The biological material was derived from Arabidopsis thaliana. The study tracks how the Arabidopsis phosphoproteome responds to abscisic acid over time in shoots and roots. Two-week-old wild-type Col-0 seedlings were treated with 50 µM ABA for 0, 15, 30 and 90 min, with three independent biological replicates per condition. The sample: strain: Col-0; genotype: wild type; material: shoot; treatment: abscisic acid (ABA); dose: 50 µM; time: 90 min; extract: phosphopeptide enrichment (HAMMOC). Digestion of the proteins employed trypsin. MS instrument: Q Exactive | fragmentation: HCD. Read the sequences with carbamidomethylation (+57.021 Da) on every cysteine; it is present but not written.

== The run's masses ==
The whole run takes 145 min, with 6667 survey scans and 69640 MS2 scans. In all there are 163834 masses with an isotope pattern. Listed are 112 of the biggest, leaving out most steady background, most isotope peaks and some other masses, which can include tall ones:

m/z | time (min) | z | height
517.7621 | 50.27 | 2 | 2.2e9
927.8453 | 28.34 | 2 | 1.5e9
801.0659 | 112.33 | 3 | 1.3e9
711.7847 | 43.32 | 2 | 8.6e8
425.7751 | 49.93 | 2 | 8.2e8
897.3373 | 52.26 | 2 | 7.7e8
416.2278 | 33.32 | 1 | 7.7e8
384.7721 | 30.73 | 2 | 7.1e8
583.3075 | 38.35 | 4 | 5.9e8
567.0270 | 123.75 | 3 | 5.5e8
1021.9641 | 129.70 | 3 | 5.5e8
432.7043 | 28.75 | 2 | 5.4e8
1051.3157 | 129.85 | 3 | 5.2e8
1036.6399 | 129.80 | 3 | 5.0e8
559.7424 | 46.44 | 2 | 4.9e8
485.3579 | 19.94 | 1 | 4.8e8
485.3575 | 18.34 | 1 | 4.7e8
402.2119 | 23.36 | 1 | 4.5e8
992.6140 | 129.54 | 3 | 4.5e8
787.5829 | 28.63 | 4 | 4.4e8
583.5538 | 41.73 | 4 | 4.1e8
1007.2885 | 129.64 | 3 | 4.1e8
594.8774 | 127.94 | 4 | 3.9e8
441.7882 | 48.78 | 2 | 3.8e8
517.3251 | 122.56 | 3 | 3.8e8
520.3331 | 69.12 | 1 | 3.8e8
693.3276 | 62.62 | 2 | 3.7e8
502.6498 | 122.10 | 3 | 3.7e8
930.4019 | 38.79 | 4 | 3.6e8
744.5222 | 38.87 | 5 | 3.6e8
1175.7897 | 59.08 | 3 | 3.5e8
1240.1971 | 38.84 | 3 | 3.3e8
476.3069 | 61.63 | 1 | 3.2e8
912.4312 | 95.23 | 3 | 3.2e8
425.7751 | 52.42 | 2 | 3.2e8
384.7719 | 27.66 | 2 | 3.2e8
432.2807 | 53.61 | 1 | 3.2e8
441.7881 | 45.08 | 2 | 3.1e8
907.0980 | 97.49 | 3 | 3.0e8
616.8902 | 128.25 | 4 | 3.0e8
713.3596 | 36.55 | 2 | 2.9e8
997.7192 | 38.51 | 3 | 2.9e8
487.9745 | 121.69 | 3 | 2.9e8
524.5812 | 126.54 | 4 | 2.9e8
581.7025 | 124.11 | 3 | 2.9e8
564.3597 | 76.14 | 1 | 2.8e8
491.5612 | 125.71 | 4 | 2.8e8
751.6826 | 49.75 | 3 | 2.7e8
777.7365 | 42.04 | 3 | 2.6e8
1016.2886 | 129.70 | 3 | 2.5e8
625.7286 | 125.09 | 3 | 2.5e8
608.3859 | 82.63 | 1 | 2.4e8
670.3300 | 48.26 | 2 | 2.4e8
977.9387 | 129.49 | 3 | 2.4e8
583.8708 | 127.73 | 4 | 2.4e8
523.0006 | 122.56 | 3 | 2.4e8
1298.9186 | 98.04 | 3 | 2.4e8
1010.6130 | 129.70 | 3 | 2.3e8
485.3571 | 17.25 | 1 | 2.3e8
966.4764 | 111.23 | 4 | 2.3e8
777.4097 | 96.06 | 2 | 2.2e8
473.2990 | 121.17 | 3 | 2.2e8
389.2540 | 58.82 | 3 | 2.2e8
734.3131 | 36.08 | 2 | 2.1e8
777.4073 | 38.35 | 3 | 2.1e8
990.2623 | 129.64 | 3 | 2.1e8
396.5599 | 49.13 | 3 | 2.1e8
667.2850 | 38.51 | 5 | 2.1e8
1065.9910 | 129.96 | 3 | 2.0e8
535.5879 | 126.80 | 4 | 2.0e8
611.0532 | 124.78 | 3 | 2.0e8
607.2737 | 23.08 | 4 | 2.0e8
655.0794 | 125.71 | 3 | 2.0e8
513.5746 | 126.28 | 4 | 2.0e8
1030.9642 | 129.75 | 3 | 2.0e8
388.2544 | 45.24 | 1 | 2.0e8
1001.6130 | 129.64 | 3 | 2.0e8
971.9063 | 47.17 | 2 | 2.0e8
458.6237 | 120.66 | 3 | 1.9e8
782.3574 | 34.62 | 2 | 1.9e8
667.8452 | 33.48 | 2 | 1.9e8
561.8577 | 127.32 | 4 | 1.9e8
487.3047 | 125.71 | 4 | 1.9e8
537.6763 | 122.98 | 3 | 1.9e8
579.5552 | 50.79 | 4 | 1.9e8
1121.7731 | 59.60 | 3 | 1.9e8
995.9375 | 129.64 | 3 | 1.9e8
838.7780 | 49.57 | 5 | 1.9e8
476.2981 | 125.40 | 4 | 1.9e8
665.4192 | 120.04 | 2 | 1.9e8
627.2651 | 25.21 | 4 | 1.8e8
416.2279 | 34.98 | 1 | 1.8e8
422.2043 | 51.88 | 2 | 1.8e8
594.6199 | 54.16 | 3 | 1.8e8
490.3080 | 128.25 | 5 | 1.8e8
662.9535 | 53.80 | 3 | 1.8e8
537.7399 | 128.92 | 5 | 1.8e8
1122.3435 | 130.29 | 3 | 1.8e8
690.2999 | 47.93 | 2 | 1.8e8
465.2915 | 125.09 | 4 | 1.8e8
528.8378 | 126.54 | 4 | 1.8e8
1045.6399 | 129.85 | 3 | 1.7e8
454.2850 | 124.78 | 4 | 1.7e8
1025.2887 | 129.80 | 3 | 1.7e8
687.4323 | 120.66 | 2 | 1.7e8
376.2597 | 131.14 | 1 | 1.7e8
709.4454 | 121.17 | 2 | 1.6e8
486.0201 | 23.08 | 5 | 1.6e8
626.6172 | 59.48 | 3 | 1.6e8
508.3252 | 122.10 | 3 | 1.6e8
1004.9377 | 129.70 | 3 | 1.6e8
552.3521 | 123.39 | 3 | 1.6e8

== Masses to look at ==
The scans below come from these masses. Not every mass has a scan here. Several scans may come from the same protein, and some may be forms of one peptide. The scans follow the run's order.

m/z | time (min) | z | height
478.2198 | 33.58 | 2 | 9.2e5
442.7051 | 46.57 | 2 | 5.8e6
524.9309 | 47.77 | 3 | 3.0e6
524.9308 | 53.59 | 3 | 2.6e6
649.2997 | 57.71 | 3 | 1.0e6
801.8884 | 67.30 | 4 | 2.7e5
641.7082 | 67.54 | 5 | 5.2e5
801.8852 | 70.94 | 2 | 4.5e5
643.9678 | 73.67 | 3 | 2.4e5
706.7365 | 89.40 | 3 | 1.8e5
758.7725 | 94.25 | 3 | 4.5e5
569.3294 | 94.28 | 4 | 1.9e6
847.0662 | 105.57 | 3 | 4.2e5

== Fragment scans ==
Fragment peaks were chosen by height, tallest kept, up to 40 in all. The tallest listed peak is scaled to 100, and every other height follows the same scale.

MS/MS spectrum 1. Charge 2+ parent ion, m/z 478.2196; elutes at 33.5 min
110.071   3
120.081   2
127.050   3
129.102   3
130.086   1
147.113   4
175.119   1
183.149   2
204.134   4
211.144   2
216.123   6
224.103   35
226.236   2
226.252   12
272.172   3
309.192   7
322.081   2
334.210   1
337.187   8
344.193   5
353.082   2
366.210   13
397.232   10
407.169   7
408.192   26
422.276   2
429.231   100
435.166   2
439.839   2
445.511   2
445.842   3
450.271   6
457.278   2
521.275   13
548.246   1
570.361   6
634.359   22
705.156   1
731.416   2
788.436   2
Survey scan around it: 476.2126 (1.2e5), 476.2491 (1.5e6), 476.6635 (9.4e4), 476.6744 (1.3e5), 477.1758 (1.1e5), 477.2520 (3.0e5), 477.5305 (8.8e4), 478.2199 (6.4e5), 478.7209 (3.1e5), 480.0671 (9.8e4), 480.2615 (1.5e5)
Ion assignments:
147.113  y1
204.134  y2
408.192  y4
521.275  y5
634.359  y6
731.416  y7
366.210  y7^2
788.436  y8
322.081  b3
435.166  b4
548.246  b5
129.102  y1-H2O
130.086  y1-NH3
344.193  y4-CH4SO
457.278  y5-CH4SO
570.361  y6-CH4SO
334.210  y7-CH4SO^2
127.050  b2-H3PO4
224.103  b3-H3PO4
337.187  b4-H3PO4
450.271  b5-H3PO4
407.169  a4
429.231  parent-H3PO4^2
183.149  internal PL-CO
211.144  internal PL
Ranking:
1. S(ph)GPLIGM(ox)GK (firm)

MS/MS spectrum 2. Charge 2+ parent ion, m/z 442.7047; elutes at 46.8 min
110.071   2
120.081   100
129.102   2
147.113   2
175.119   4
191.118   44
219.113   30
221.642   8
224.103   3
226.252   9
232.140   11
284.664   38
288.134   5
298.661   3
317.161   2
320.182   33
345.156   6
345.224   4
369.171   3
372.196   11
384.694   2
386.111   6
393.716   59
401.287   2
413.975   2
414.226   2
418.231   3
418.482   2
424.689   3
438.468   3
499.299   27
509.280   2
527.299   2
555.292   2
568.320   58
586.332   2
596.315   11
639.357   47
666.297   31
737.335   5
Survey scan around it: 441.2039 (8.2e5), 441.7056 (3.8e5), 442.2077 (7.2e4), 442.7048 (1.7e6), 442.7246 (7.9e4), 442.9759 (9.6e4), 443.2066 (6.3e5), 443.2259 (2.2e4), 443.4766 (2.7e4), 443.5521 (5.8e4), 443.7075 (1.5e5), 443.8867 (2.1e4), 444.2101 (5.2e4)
Ion assignments:
175.119  y1
232.140  y2
345.224  y3
221.642  y4^2
499.299  y5
666.297  y6
737.335  y7
369.171  y7^2
219.113  b2
386.111  b3
568.320  y6-H3PO4
284.664  y6-H3PO4^2
639.357  y7-H3PO4
320.182  y7-H3PO4^2
288.134  b3-H3PO4
345.156  b4-H3PO4
555.292  b6-H3PO4
191.118  a2
393.716  parent-H3PO4^2
120.081  F immonium
Ranking:
1. FAS(ph)GPLGR (firm)

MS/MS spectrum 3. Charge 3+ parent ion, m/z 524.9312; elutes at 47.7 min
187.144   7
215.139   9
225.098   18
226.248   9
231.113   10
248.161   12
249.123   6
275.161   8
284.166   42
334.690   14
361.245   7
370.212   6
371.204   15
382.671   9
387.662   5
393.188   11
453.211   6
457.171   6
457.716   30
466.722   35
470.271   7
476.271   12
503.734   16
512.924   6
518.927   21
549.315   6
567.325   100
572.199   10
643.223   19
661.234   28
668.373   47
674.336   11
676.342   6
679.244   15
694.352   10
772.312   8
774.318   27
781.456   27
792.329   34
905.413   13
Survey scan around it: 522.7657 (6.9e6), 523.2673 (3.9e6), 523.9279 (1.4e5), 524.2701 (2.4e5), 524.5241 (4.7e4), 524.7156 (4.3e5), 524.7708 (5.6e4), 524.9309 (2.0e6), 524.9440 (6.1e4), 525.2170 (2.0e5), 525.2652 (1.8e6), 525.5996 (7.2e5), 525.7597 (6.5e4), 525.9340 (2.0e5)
Ion assignments:
371.204  y3
470.271  y4
567.325  y5
668.373  y6
334.690  y6^2
781.456  y7
225.098  b2
679.244  b6
792.329  b7
905.413  b8
453.211  b8^2
503.734  b9^2
549.315  y5-H2O
275.161  y5-H2O^2
393.188  b4-H3PO4
661.234  b6-H2O
694.352  b7-H3PO4
774.318  b7-H2O
387.662  b7-H2O^2
518.927  parent-H2O^3
187.144  internal TI-CO
215.139  internal TI
Ranking:
1. SHS(ph)VSTILTPVSHK (fair)
2. SHSVS(ph)TILTPVSHK (speculative)

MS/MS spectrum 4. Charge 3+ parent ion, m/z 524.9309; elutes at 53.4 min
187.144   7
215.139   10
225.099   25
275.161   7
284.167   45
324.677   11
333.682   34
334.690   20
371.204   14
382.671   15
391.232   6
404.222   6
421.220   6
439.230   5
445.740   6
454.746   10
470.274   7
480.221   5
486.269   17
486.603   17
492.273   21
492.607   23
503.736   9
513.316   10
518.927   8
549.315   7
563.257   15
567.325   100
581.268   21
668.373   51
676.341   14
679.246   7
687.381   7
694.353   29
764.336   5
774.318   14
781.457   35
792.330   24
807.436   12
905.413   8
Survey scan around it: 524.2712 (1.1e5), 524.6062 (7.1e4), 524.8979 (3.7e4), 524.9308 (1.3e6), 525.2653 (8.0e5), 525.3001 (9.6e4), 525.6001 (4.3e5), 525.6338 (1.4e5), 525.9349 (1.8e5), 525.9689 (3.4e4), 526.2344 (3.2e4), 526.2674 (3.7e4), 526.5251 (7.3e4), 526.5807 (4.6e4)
Ion assignments:
371.204  y3
470.274  y4
567.325  y5
668.373  y6
334.690  y6^2
781.457  y7
391.232  y7^2
225.099  b2
679.246  b6
792.330  b7
905.413  b8
503.736  b9^2
549.315  y5-H2O
275.161  y5-H2O^2
480.221  b5-H3PO4
581.268  b6-H3PO4
694.353  b7-H3PO4
774.318  b7-H2O
807.436  b8-H3PO4
404.222  b8-H3PO4^2
454.746  b9-H3PO4^2
764.336  a7
492.273  parent-H3PO4^3
518.927  parent-H2O^3
187.144  internal TI-CO
215.139  internal TI
421.220  internal PVSH
492.607  parent-H3PO4^3+i
Ranking:
1. SHS(ph)VSTILTPVSHK (tentative)
2. SHSVS(ph)TILTPVSHK (tentative)
3. S(ph)HSVSTILTPVSHK (speculative)

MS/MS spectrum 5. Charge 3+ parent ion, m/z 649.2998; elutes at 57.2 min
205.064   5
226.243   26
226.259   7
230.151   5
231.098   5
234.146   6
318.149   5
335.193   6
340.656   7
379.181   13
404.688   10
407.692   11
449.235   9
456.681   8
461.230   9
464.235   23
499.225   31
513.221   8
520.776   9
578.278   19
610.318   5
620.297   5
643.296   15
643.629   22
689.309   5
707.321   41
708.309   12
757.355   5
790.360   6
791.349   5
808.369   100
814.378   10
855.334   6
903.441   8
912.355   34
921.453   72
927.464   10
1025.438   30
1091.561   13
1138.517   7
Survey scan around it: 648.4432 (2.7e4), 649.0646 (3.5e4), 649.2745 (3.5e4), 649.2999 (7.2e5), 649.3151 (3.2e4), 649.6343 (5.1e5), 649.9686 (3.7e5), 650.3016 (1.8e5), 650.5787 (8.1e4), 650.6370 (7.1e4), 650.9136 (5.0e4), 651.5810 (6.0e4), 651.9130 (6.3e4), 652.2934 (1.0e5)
Ion assignments:
234.146  y2
335.193  y3
449.235  y4
578.278  y5
707.321  y6
808.369  y7
404.688  y7^2
921.453  y8
461.230  y8^2
1091.561  y10
230.151  b2
855.334  b7
912.355  b8
456.681  b8^2
1025.438  b9
513.221  b9^2
1138.517  b10
689.309  y6-H2O
790.360  y7-H2O
791.349  y7-NH3
903.441  y8-H2O
610.318  b6-H3PO4
757.355  b7-H3PO4
379.181  b7-H3PO4^2
814.378  b8-H3PO4
407.692  b8-H3PO4^2
927.464  b9-H3PO4
464.235  b9-H3PO4^2
520.776  b10-H3PO4^2
643.296  parent-H2O^3
643.629  parent-NH3^3
205.064  internal M(ox)G
231.098  internal TE
318.149  internal M(ox)GL
Ranking:
1. TKDS(ph)PVM(ox)GLLTEENTSK (firm)

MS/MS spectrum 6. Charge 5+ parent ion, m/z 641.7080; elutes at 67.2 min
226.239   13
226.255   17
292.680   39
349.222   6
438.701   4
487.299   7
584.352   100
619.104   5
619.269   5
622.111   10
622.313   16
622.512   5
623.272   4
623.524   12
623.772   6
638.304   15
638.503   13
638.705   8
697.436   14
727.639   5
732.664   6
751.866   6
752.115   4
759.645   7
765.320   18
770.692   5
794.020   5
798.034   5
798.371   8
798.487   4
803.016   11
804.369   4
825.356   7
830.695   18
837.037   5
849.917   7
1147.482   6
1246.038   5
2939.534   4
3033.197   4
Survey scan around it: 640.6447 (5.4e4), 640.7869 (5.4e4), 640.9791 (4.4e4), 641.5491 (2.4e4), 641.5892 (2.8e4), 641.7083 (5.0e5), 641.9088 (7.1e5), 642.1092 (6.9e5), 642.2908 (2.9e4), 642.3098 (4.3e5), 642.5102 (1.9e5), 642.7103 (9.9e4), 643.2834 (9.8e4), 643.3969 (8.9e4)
Ion assignments:
487.299  y4
584.352  y5
292.680  y5^2
697.436  y6
349.222  y6^2
798.487  y7
438.701  b8^2
1147.482  b20^2
765.320  b20^3
803.016  b21^3
1246.038  b22-NH3^2
622.111  parent-H3PO4^5
638.304  parent-NH3^5
622.313  parent-H3PO4^5+i
622.512  parent-H3PO4^5+2i
638.503  parent-NH3^5+i
638.705  parent-NH3^5+2i
Ranking:
1. NSSAEHHILEDNSNS(ph)VHVENLTLPSRPK (speculative)
2. NSSAEHHILEDNS(ph)NSVHVENLTLPSRPK (speculative)
3. NS(ph)SAEHHILEDNSNSVHVENLTLPSRPK (speculative)

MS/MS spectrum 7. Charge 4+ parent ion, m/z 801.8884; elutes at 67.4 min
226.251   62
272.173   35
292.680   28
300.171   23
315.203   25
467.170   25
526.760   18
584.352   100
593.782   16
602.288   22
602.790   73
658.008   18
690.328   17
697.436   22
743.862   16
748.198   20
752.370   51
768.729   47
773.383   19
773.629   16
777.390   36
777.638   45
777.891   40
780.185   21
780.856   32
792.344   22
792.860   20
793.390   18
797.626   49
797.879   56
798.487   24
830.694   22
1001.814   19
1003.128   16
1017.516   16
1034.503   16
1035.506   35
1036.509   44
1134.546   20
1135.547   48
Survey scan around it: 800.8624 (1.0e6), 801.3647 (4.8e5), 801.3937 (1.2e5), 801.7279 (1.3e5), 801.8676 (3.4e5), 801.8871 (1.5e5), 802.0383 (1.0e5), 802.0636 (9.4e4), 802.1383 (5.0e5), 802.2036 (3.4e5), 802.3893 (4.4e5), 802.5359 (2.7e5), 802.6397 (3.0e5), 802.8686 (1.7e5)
Ion assignments:
584.352  y5
292.680  y5^2
697.436  y6
798.487  y7
777.390  parent-H3PO4^4
797.626  parent-NH3^4
777.638  parent-H3PO4^4+i
777.891  parent-H3PO4^4+2i
797.879  parent-NH3^4+i
Ranking:
1. NS(ph)SAEHHILEDNSNSVHVENLTLPSRPK (speculative)
2. NSS(ph)AEHHILEDNSNSVHVENLTLPSRPK (speculative)
3. NSSAEHHILEDNSNS(ph)VHVENLTLPSRPK (speculative)
4. NSSAEHHILEDNS(ph)NSVHVENLTLPSRPK (speculative)

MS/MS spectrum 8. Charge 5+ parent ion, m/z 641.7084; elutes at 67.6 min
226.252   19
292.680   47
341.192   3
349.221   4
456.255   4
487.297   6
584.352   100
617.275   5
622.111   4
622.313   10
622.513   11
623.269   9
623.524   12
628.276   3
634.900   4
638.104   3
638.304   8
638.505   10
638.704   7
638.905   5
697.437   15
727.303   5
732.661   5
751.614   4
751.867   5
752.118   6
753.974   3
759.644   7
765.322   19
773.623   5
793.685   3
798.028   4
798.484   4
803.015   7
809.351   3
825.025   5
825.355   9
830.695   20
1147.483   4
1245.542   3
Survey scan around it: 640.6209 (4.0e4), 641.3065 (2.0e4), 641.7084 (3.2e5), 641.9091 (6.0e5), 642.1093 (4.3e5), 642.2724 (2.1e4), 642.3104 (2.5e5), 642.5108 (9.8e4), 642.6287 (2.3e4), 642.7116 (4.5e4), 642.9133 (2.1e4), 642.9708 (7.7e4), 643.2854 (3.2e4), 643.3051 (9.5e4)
Ion assignments:
487.297  y4
584.352  y5
292.680  y5^2
697.437  y6
349.221  y6^2
798.484  y7
617.275  b11^2
727.303  b19^3
1147.483  b20^2
765.322  b20^3
803.015  b21^3
809.351  b15-H3PO4^2
1245.542  b22-H2O^2
622.111  parent-H3PO4^5
638.104  parent-H2O^5
638.304  parent-NH3^5
341.192  internal PSR
622.313  parent-H3PO4^5+i
622.513  parent-H3PO4^5+2i
638.505  parent-NH3^5+i
638.704  parent-NH3^5+2i
638.905  parent-NH3^5+3i
Ranking:
1. NSSAEHHILEDNSNS(ph)VHVENLTLPSRPK (tentative)
2. NSSAEHHILEDNS(ph)NSVHVENLTLPSRPK (speculative)
3. NS(ph)SAEHHILEDNSNSVHVENLTLPSRPK (speculative)
4. NSS(ph)AEHHILEDNSNSVHVENLTLPSRPK (speculative)

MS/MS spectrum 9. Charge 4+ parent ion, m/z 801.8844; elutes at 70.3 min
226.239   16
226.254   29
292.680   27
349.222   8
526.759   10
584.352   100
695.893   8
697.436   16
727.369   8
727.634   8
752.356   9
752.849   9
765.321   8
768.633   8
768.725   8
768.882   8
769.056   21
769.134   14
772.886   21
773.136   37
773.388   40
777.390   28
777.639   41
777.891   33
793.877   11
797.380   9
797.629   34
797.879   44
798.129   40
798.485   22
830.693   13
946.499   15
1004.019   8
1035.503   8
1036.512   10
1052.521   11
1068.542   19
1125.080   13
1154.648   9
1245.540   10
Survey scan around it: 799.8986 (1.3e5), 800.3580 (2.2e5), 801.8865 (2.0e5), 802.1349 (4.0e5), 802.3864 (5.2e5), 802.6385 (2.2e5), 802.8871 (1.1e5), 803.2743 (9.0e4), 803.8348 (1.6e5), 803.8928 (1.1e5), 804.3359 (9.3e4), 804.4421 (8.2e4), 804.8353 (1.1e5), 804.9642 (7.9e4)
Ion assignments:
584.352  y5
292.680  y5^2
697.436  y6
349.222  y6^2
798.485  y7
1154.648  y10
695.893  y12^2
946.499  y17^2
1004.019  y18^2
1068.542  y19^2
1125.080  y20^2
765.321  b20^3
1245.540  b22-H2O^2
777.390  parent-H3PO4^4
797.380  parent-H2O^4
797.629  parent-NH3^4
777.639  parent-H3PO4^4+i
777.891  parent-H3PO4^4+2i
797.879  parent-NH3^4+i
798.129  parent-NH3^4+2i
Ranking:
1. NS(ph)SAEHHILEDNSNSVHVENLTLPSRPK (tentative)
2. NSS(ph)AEHHILEDNSNSVHVENLTLPSRPK (speculative)

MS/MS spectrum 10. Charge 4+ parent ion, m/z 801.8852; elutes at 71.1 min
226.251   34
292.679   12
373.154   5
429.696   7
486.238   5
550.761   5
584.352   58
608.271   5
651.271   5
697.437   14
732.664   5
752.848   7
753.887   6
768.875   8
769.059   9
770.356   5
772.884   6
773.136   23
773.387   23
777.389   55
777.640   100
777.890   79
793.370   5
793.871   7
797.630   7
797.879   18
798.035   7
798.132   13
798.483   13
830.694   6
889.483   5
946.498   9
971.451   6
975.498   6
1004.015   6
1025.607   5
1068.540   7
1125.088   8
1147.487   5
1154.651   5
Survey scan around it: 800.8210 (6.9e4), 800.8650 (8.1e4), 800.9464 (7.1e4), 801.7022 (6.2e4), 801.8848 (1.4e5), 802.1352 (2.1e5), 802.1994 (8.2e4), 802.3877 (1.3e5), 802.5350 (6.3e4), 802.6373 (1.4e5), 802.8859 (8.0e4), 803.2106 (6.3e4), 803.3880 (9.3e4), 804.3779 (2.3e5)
Ion assignments:
584.352  y5
292.679  y5^2
697.437  y6
798.483  y7
1025.607  y9
1154.651  y10
889.483  y16^2
946.498  y17^2
1004.015  y18^2
1068.540  y19^2
1125.088  y20^2
651.271  b17^3
1147.487  b20^2
373.154  b7-H3PO4^2
429.696  b8-H3PO4^2
486.238  b9-H3PO4^2
550.761  b10-H3PO4^2
608.271  b11-H3PO4^2
777.389  parent-H3PO4^4
797.630  parent-NH3^4
777.640  parent-H3PO4^4+i
777.890  parent-H3PO4^4+2i
797.879  parent-NH3^4+i
798.132  parent-NH3^4+2i
Ranking:
1. NS(ph)SAEHHILEDNSNSVHVENLTLPSRPK (tentative)
2. NSS(ph)AEHHILEDNSNSVHVENLTLPSRPK (speculative)

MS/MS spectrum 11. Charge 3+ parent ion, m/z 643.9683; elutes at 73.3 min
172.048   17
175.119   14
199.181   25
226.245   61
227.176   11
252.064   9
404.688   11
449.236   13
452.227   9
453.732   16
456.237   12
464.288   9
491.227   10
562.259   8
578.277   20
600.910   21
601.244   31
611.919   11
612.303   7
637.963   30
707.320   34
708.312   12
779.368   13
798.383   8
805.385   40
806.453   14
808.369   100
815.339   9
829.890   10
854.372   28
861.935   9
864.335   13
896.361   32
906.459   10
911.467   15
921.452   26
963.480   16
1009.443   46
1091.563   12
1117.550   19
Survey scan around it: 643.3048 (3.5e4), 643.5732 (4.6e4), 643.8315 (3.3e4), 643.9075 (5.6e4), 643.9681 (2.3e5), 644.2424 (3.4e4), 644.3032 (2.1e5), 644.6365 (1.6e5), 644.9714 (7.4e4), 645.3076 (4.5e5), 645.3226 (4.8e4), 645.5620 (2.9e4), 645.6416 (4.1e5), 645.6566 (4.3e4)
Against scan 5, this peptide measures about 15.99 Da lighter. The peaks in common include that scan's y4, y5, y6, y7, y7^2, y8 and y10. Shifted by that mass: scan 5's b8 to 896.361, b9 to 1009.443.
Ion assignments:
449.236  y4
578.277  y5
707.320  y6
808.369  y7
404.688  y7^2
921.452  y8
1091.563  y10
896.361  b8
1009.443  b9
452.227  y8-H2O^2
798.383  b8-H3PO4
911.467  b9-H3PO4
456.237  b9-H3PO4^2
637.963  parent-H2O^3
199.181  internal LL-CO
227.176  internal LL
Ranking:
1. TKDS(ph)PVMGLLTEENTSK (fair)
2. T(ph)KDSPVMGLLTEENTSK (speculative)

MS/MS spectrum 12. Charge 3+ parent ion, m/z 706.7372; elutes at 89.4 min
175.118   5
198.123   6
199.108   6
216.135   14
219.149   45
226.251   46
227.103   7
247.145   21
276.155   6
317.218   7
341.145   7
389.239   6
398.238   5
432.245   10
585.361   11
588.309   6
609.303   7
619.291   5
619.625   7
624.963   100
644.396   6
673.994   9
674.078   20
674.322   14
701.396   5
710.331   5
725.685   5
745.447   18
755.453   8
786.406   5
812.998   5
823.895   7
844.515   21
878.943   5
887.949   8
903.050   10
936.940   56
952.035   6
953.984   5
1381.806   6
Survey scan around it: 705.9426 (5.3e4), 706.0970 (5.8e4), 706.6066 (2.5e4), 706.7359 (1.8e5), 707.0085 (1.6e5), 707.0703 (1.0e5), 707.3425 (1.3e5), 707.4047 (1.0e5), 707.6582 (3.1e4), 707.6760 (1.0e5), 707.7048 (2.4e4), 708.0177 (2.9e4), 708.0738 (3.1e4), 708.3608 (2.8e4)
Ion assignments:
317.218  y3
432.245  y4
644.396  y6
745.447  y7
844.515  y8
1381.806  y13
755.453  y14^2
952.035  y17^2
216.135  b2
609.303  b5
588.309  b10^2
903.050  y17-H3PO4^2
198.123  b2-H2O
199.108  b2-NH3
398.238  b4-H3PO4
674.078  parent-H3PO4^3
Ranking:
1. SKS(ph)IIKPQVNVVTIVDGLK (firm)

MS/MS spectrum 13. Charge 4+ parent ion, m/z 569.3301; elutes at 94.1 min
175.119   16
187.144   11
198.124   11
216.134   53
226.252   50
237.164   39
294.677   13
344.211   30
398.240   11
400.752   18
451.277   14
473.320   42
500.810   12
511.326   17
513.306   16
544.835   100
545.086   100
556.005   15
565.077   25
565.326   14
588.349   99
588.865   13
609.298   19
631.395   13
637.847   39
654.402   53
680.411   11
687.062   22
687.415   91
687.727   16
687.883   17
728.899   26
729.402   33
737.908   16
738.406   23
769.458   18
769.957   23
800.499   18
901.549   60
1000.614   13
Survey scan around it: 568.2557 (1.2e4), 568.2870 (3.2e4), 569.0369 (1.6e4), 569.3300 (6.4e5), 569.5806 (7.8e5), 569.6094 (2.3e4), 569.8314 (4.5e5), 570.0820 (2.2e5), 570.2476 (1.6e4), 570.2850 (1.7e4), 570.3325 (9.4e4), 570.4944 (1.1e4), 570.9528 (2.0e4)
Relative to scan 12, the neutral mass is about 156.10 Da heavier. Recurring here: scan 12's b2 and b5. Shifted by that mass: scan 12's y3 to 473.320 (y4 here), y4 to 588.349 (y5 here), y6 to 800.499 (y7 here), y7 to 901.549 (y8 here), y8 to 1000.614 (y9 here).
Ion assignments:
175.119  y1
473.320  y4
237.164  y4^2
588.349  y5
294.677  y5^2
687.415  y6
344.211  y6^2
800.499  y7
400.752  y7^2
901.549  y8
451.277  y8^2
1000.614  y9
500.810  y9^2
769.458  y14^2
513.306  y14^3
556.005  y15^3
631.395  y17^3
687.062  y18^3
216.134  b2
609.298  b5
637.847  b11^2
737.908  b13^2
198.124  b2-H2O
398.240  b4-H3PO4
511.326  b5-H3PO4
588.865  b11-H3PO4^2
728.899  b13-H2O^2
544.835  parent-H3PO4^4
565.077  parent-NH3^4
545.086  parent-H3PO4^4+i
565.326  parent-NH3^4+i
729.402  b13-H2O^2+i
738.406  b13^2+i
769.957  y14^2+i
Ranking:
1. SKS(ph)IIKPQVNVVTIVDGLKR (good)
2. S(ph)KSIIKPQVNVVTIVDGLKR (speculative)

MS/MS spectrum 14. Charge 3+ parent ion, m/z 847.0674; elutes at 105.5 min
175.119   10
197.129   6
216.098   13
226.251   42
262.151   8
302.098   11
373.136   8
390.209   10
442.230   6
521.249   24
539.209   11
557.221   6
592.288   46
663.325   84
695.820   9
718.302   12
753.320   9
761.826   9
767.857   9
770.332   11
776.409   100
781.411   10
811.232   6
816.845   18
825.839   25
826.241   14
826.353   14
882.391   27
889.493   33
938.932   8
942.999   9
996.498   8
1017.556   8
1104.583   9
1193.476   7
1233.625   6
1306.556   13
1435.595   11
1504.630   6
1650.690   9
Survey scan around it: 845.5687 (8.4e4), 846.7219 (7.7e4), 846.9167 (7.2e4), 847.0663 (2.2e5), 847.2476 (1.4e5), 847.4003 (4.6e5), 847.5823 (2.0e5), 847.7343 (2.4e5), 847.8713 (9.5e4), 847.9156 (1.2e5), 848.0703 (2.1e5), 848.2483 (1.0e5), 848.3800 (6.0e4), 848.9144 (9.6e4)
Ion assignments:
175.119  y1
262.151  y2
390.209  y3
521.249  y4
592.288  y5
663.325  y6
776.409  y7
889.493  y8
1017.556  y9
1104.583  y10
1233.625  y11
942.999  y17^2
302.098  b3
373.136  b4
1193.476  b11
1306.556  b12
1435.595  b13
718.302  b13^2
761.826  b14^2
1650.690  b15
882.391  b16^2
938.932  b17^2
557.221  b6-H3PO4
1504.630  b14-H2O
816.845  b15-H2O^2
216.098  internal SQ
442.230  internal PKTD
Ranking:
1. DGEATT(ph)PPKTDIESQILAAMQSR (fair)
2. DGEAT(ph)TPPKTDIESQILAAMQSR (speculative)

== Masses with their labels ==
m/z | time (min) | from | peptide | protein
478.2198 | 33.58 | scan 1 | S(ph)GPLIGM(ox)GK | AT5g04550/T32M21_140 (Q9LZ71)
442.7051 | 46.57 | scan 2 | FAS(ph)GPLGR | AT5g04550/T32M21_140 (Q9LZ71)
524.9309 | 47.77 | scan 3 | SHS(ph)VSTILTPVSHK (site uncertain) | AT5g04550/T32M21_140 (Q9LZ71)
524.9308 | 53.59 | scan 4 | SHS(ph)VSTILTPVSHK (site uncertain) | AT5g04550/T32M21_140 (Q9LZ71)
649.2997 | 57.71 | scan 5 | TKDS(ph)PVM(ox)GLLTEENTSK | DNA ligase (Q9SUE9)
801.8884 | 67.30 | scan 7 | NS(ph)SAEHHILEDNSNSVHVENLTLPSRPK (only a guess) | AT5g04550/T32M21_140 (Q9LZ71), if the peptide is right
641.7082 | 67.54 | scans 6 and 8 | NSSAEHHILEDNSNS(ph)VHVENLTLPSRPK (site uncertain) | AT5g04550/T32M21_140 (Q9LZ71)
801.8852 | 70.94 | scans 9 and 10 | NS(ph)SAEHHILEDNSNSVHVENLTLPSRPK (site uncertain) | AT5g04550/T32M21_140 (Q9LZ71)
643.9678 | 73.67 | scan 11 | TKDS(ph)PVMGLLTEENTSK (site uncertain) | DNA ligase (Q9SUE9)
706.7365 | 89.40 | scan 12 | SKS(ph)IIKPQVNVVTIVDGLK | EHD2
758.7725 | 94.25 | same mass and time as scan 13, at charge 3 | SKS(ph)IIKPQVNVVTIVDGLKR (site uncertain) | EHD2
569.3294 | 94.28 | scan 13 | SKS(ph)IIKPQVNVVTIVDGLKR (site uncertain) | EHD2
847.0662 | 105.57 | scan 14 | DGEATT(ph)PPKTDIESQILAAMQSR (site uncertain) | DNA ligase (Q9SUE9)

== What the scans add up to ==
- Scans 1, 2, 3, 4, 8, 9 and 10: 4 peptides of AT5g04550/T32M21_140 (At5g04550, Q9LZ71). These scans cover residues 249-262, 271-278, 334-342 and 397-424 of its 599 residues. Scans 6 and 7 may belong here too.
- Scans 5, 11 and 14: 2 peptides of DNA ligase (At4g08310, Q9SUE9). These scans cover residues 23-45 and 142-158 of its 504 residues.
- Scans 12 and 13: 2 peptides of EH domain-containing protein 2 (EHD2, B3LF48). These scans cover residues 147-166 of its 546 residues.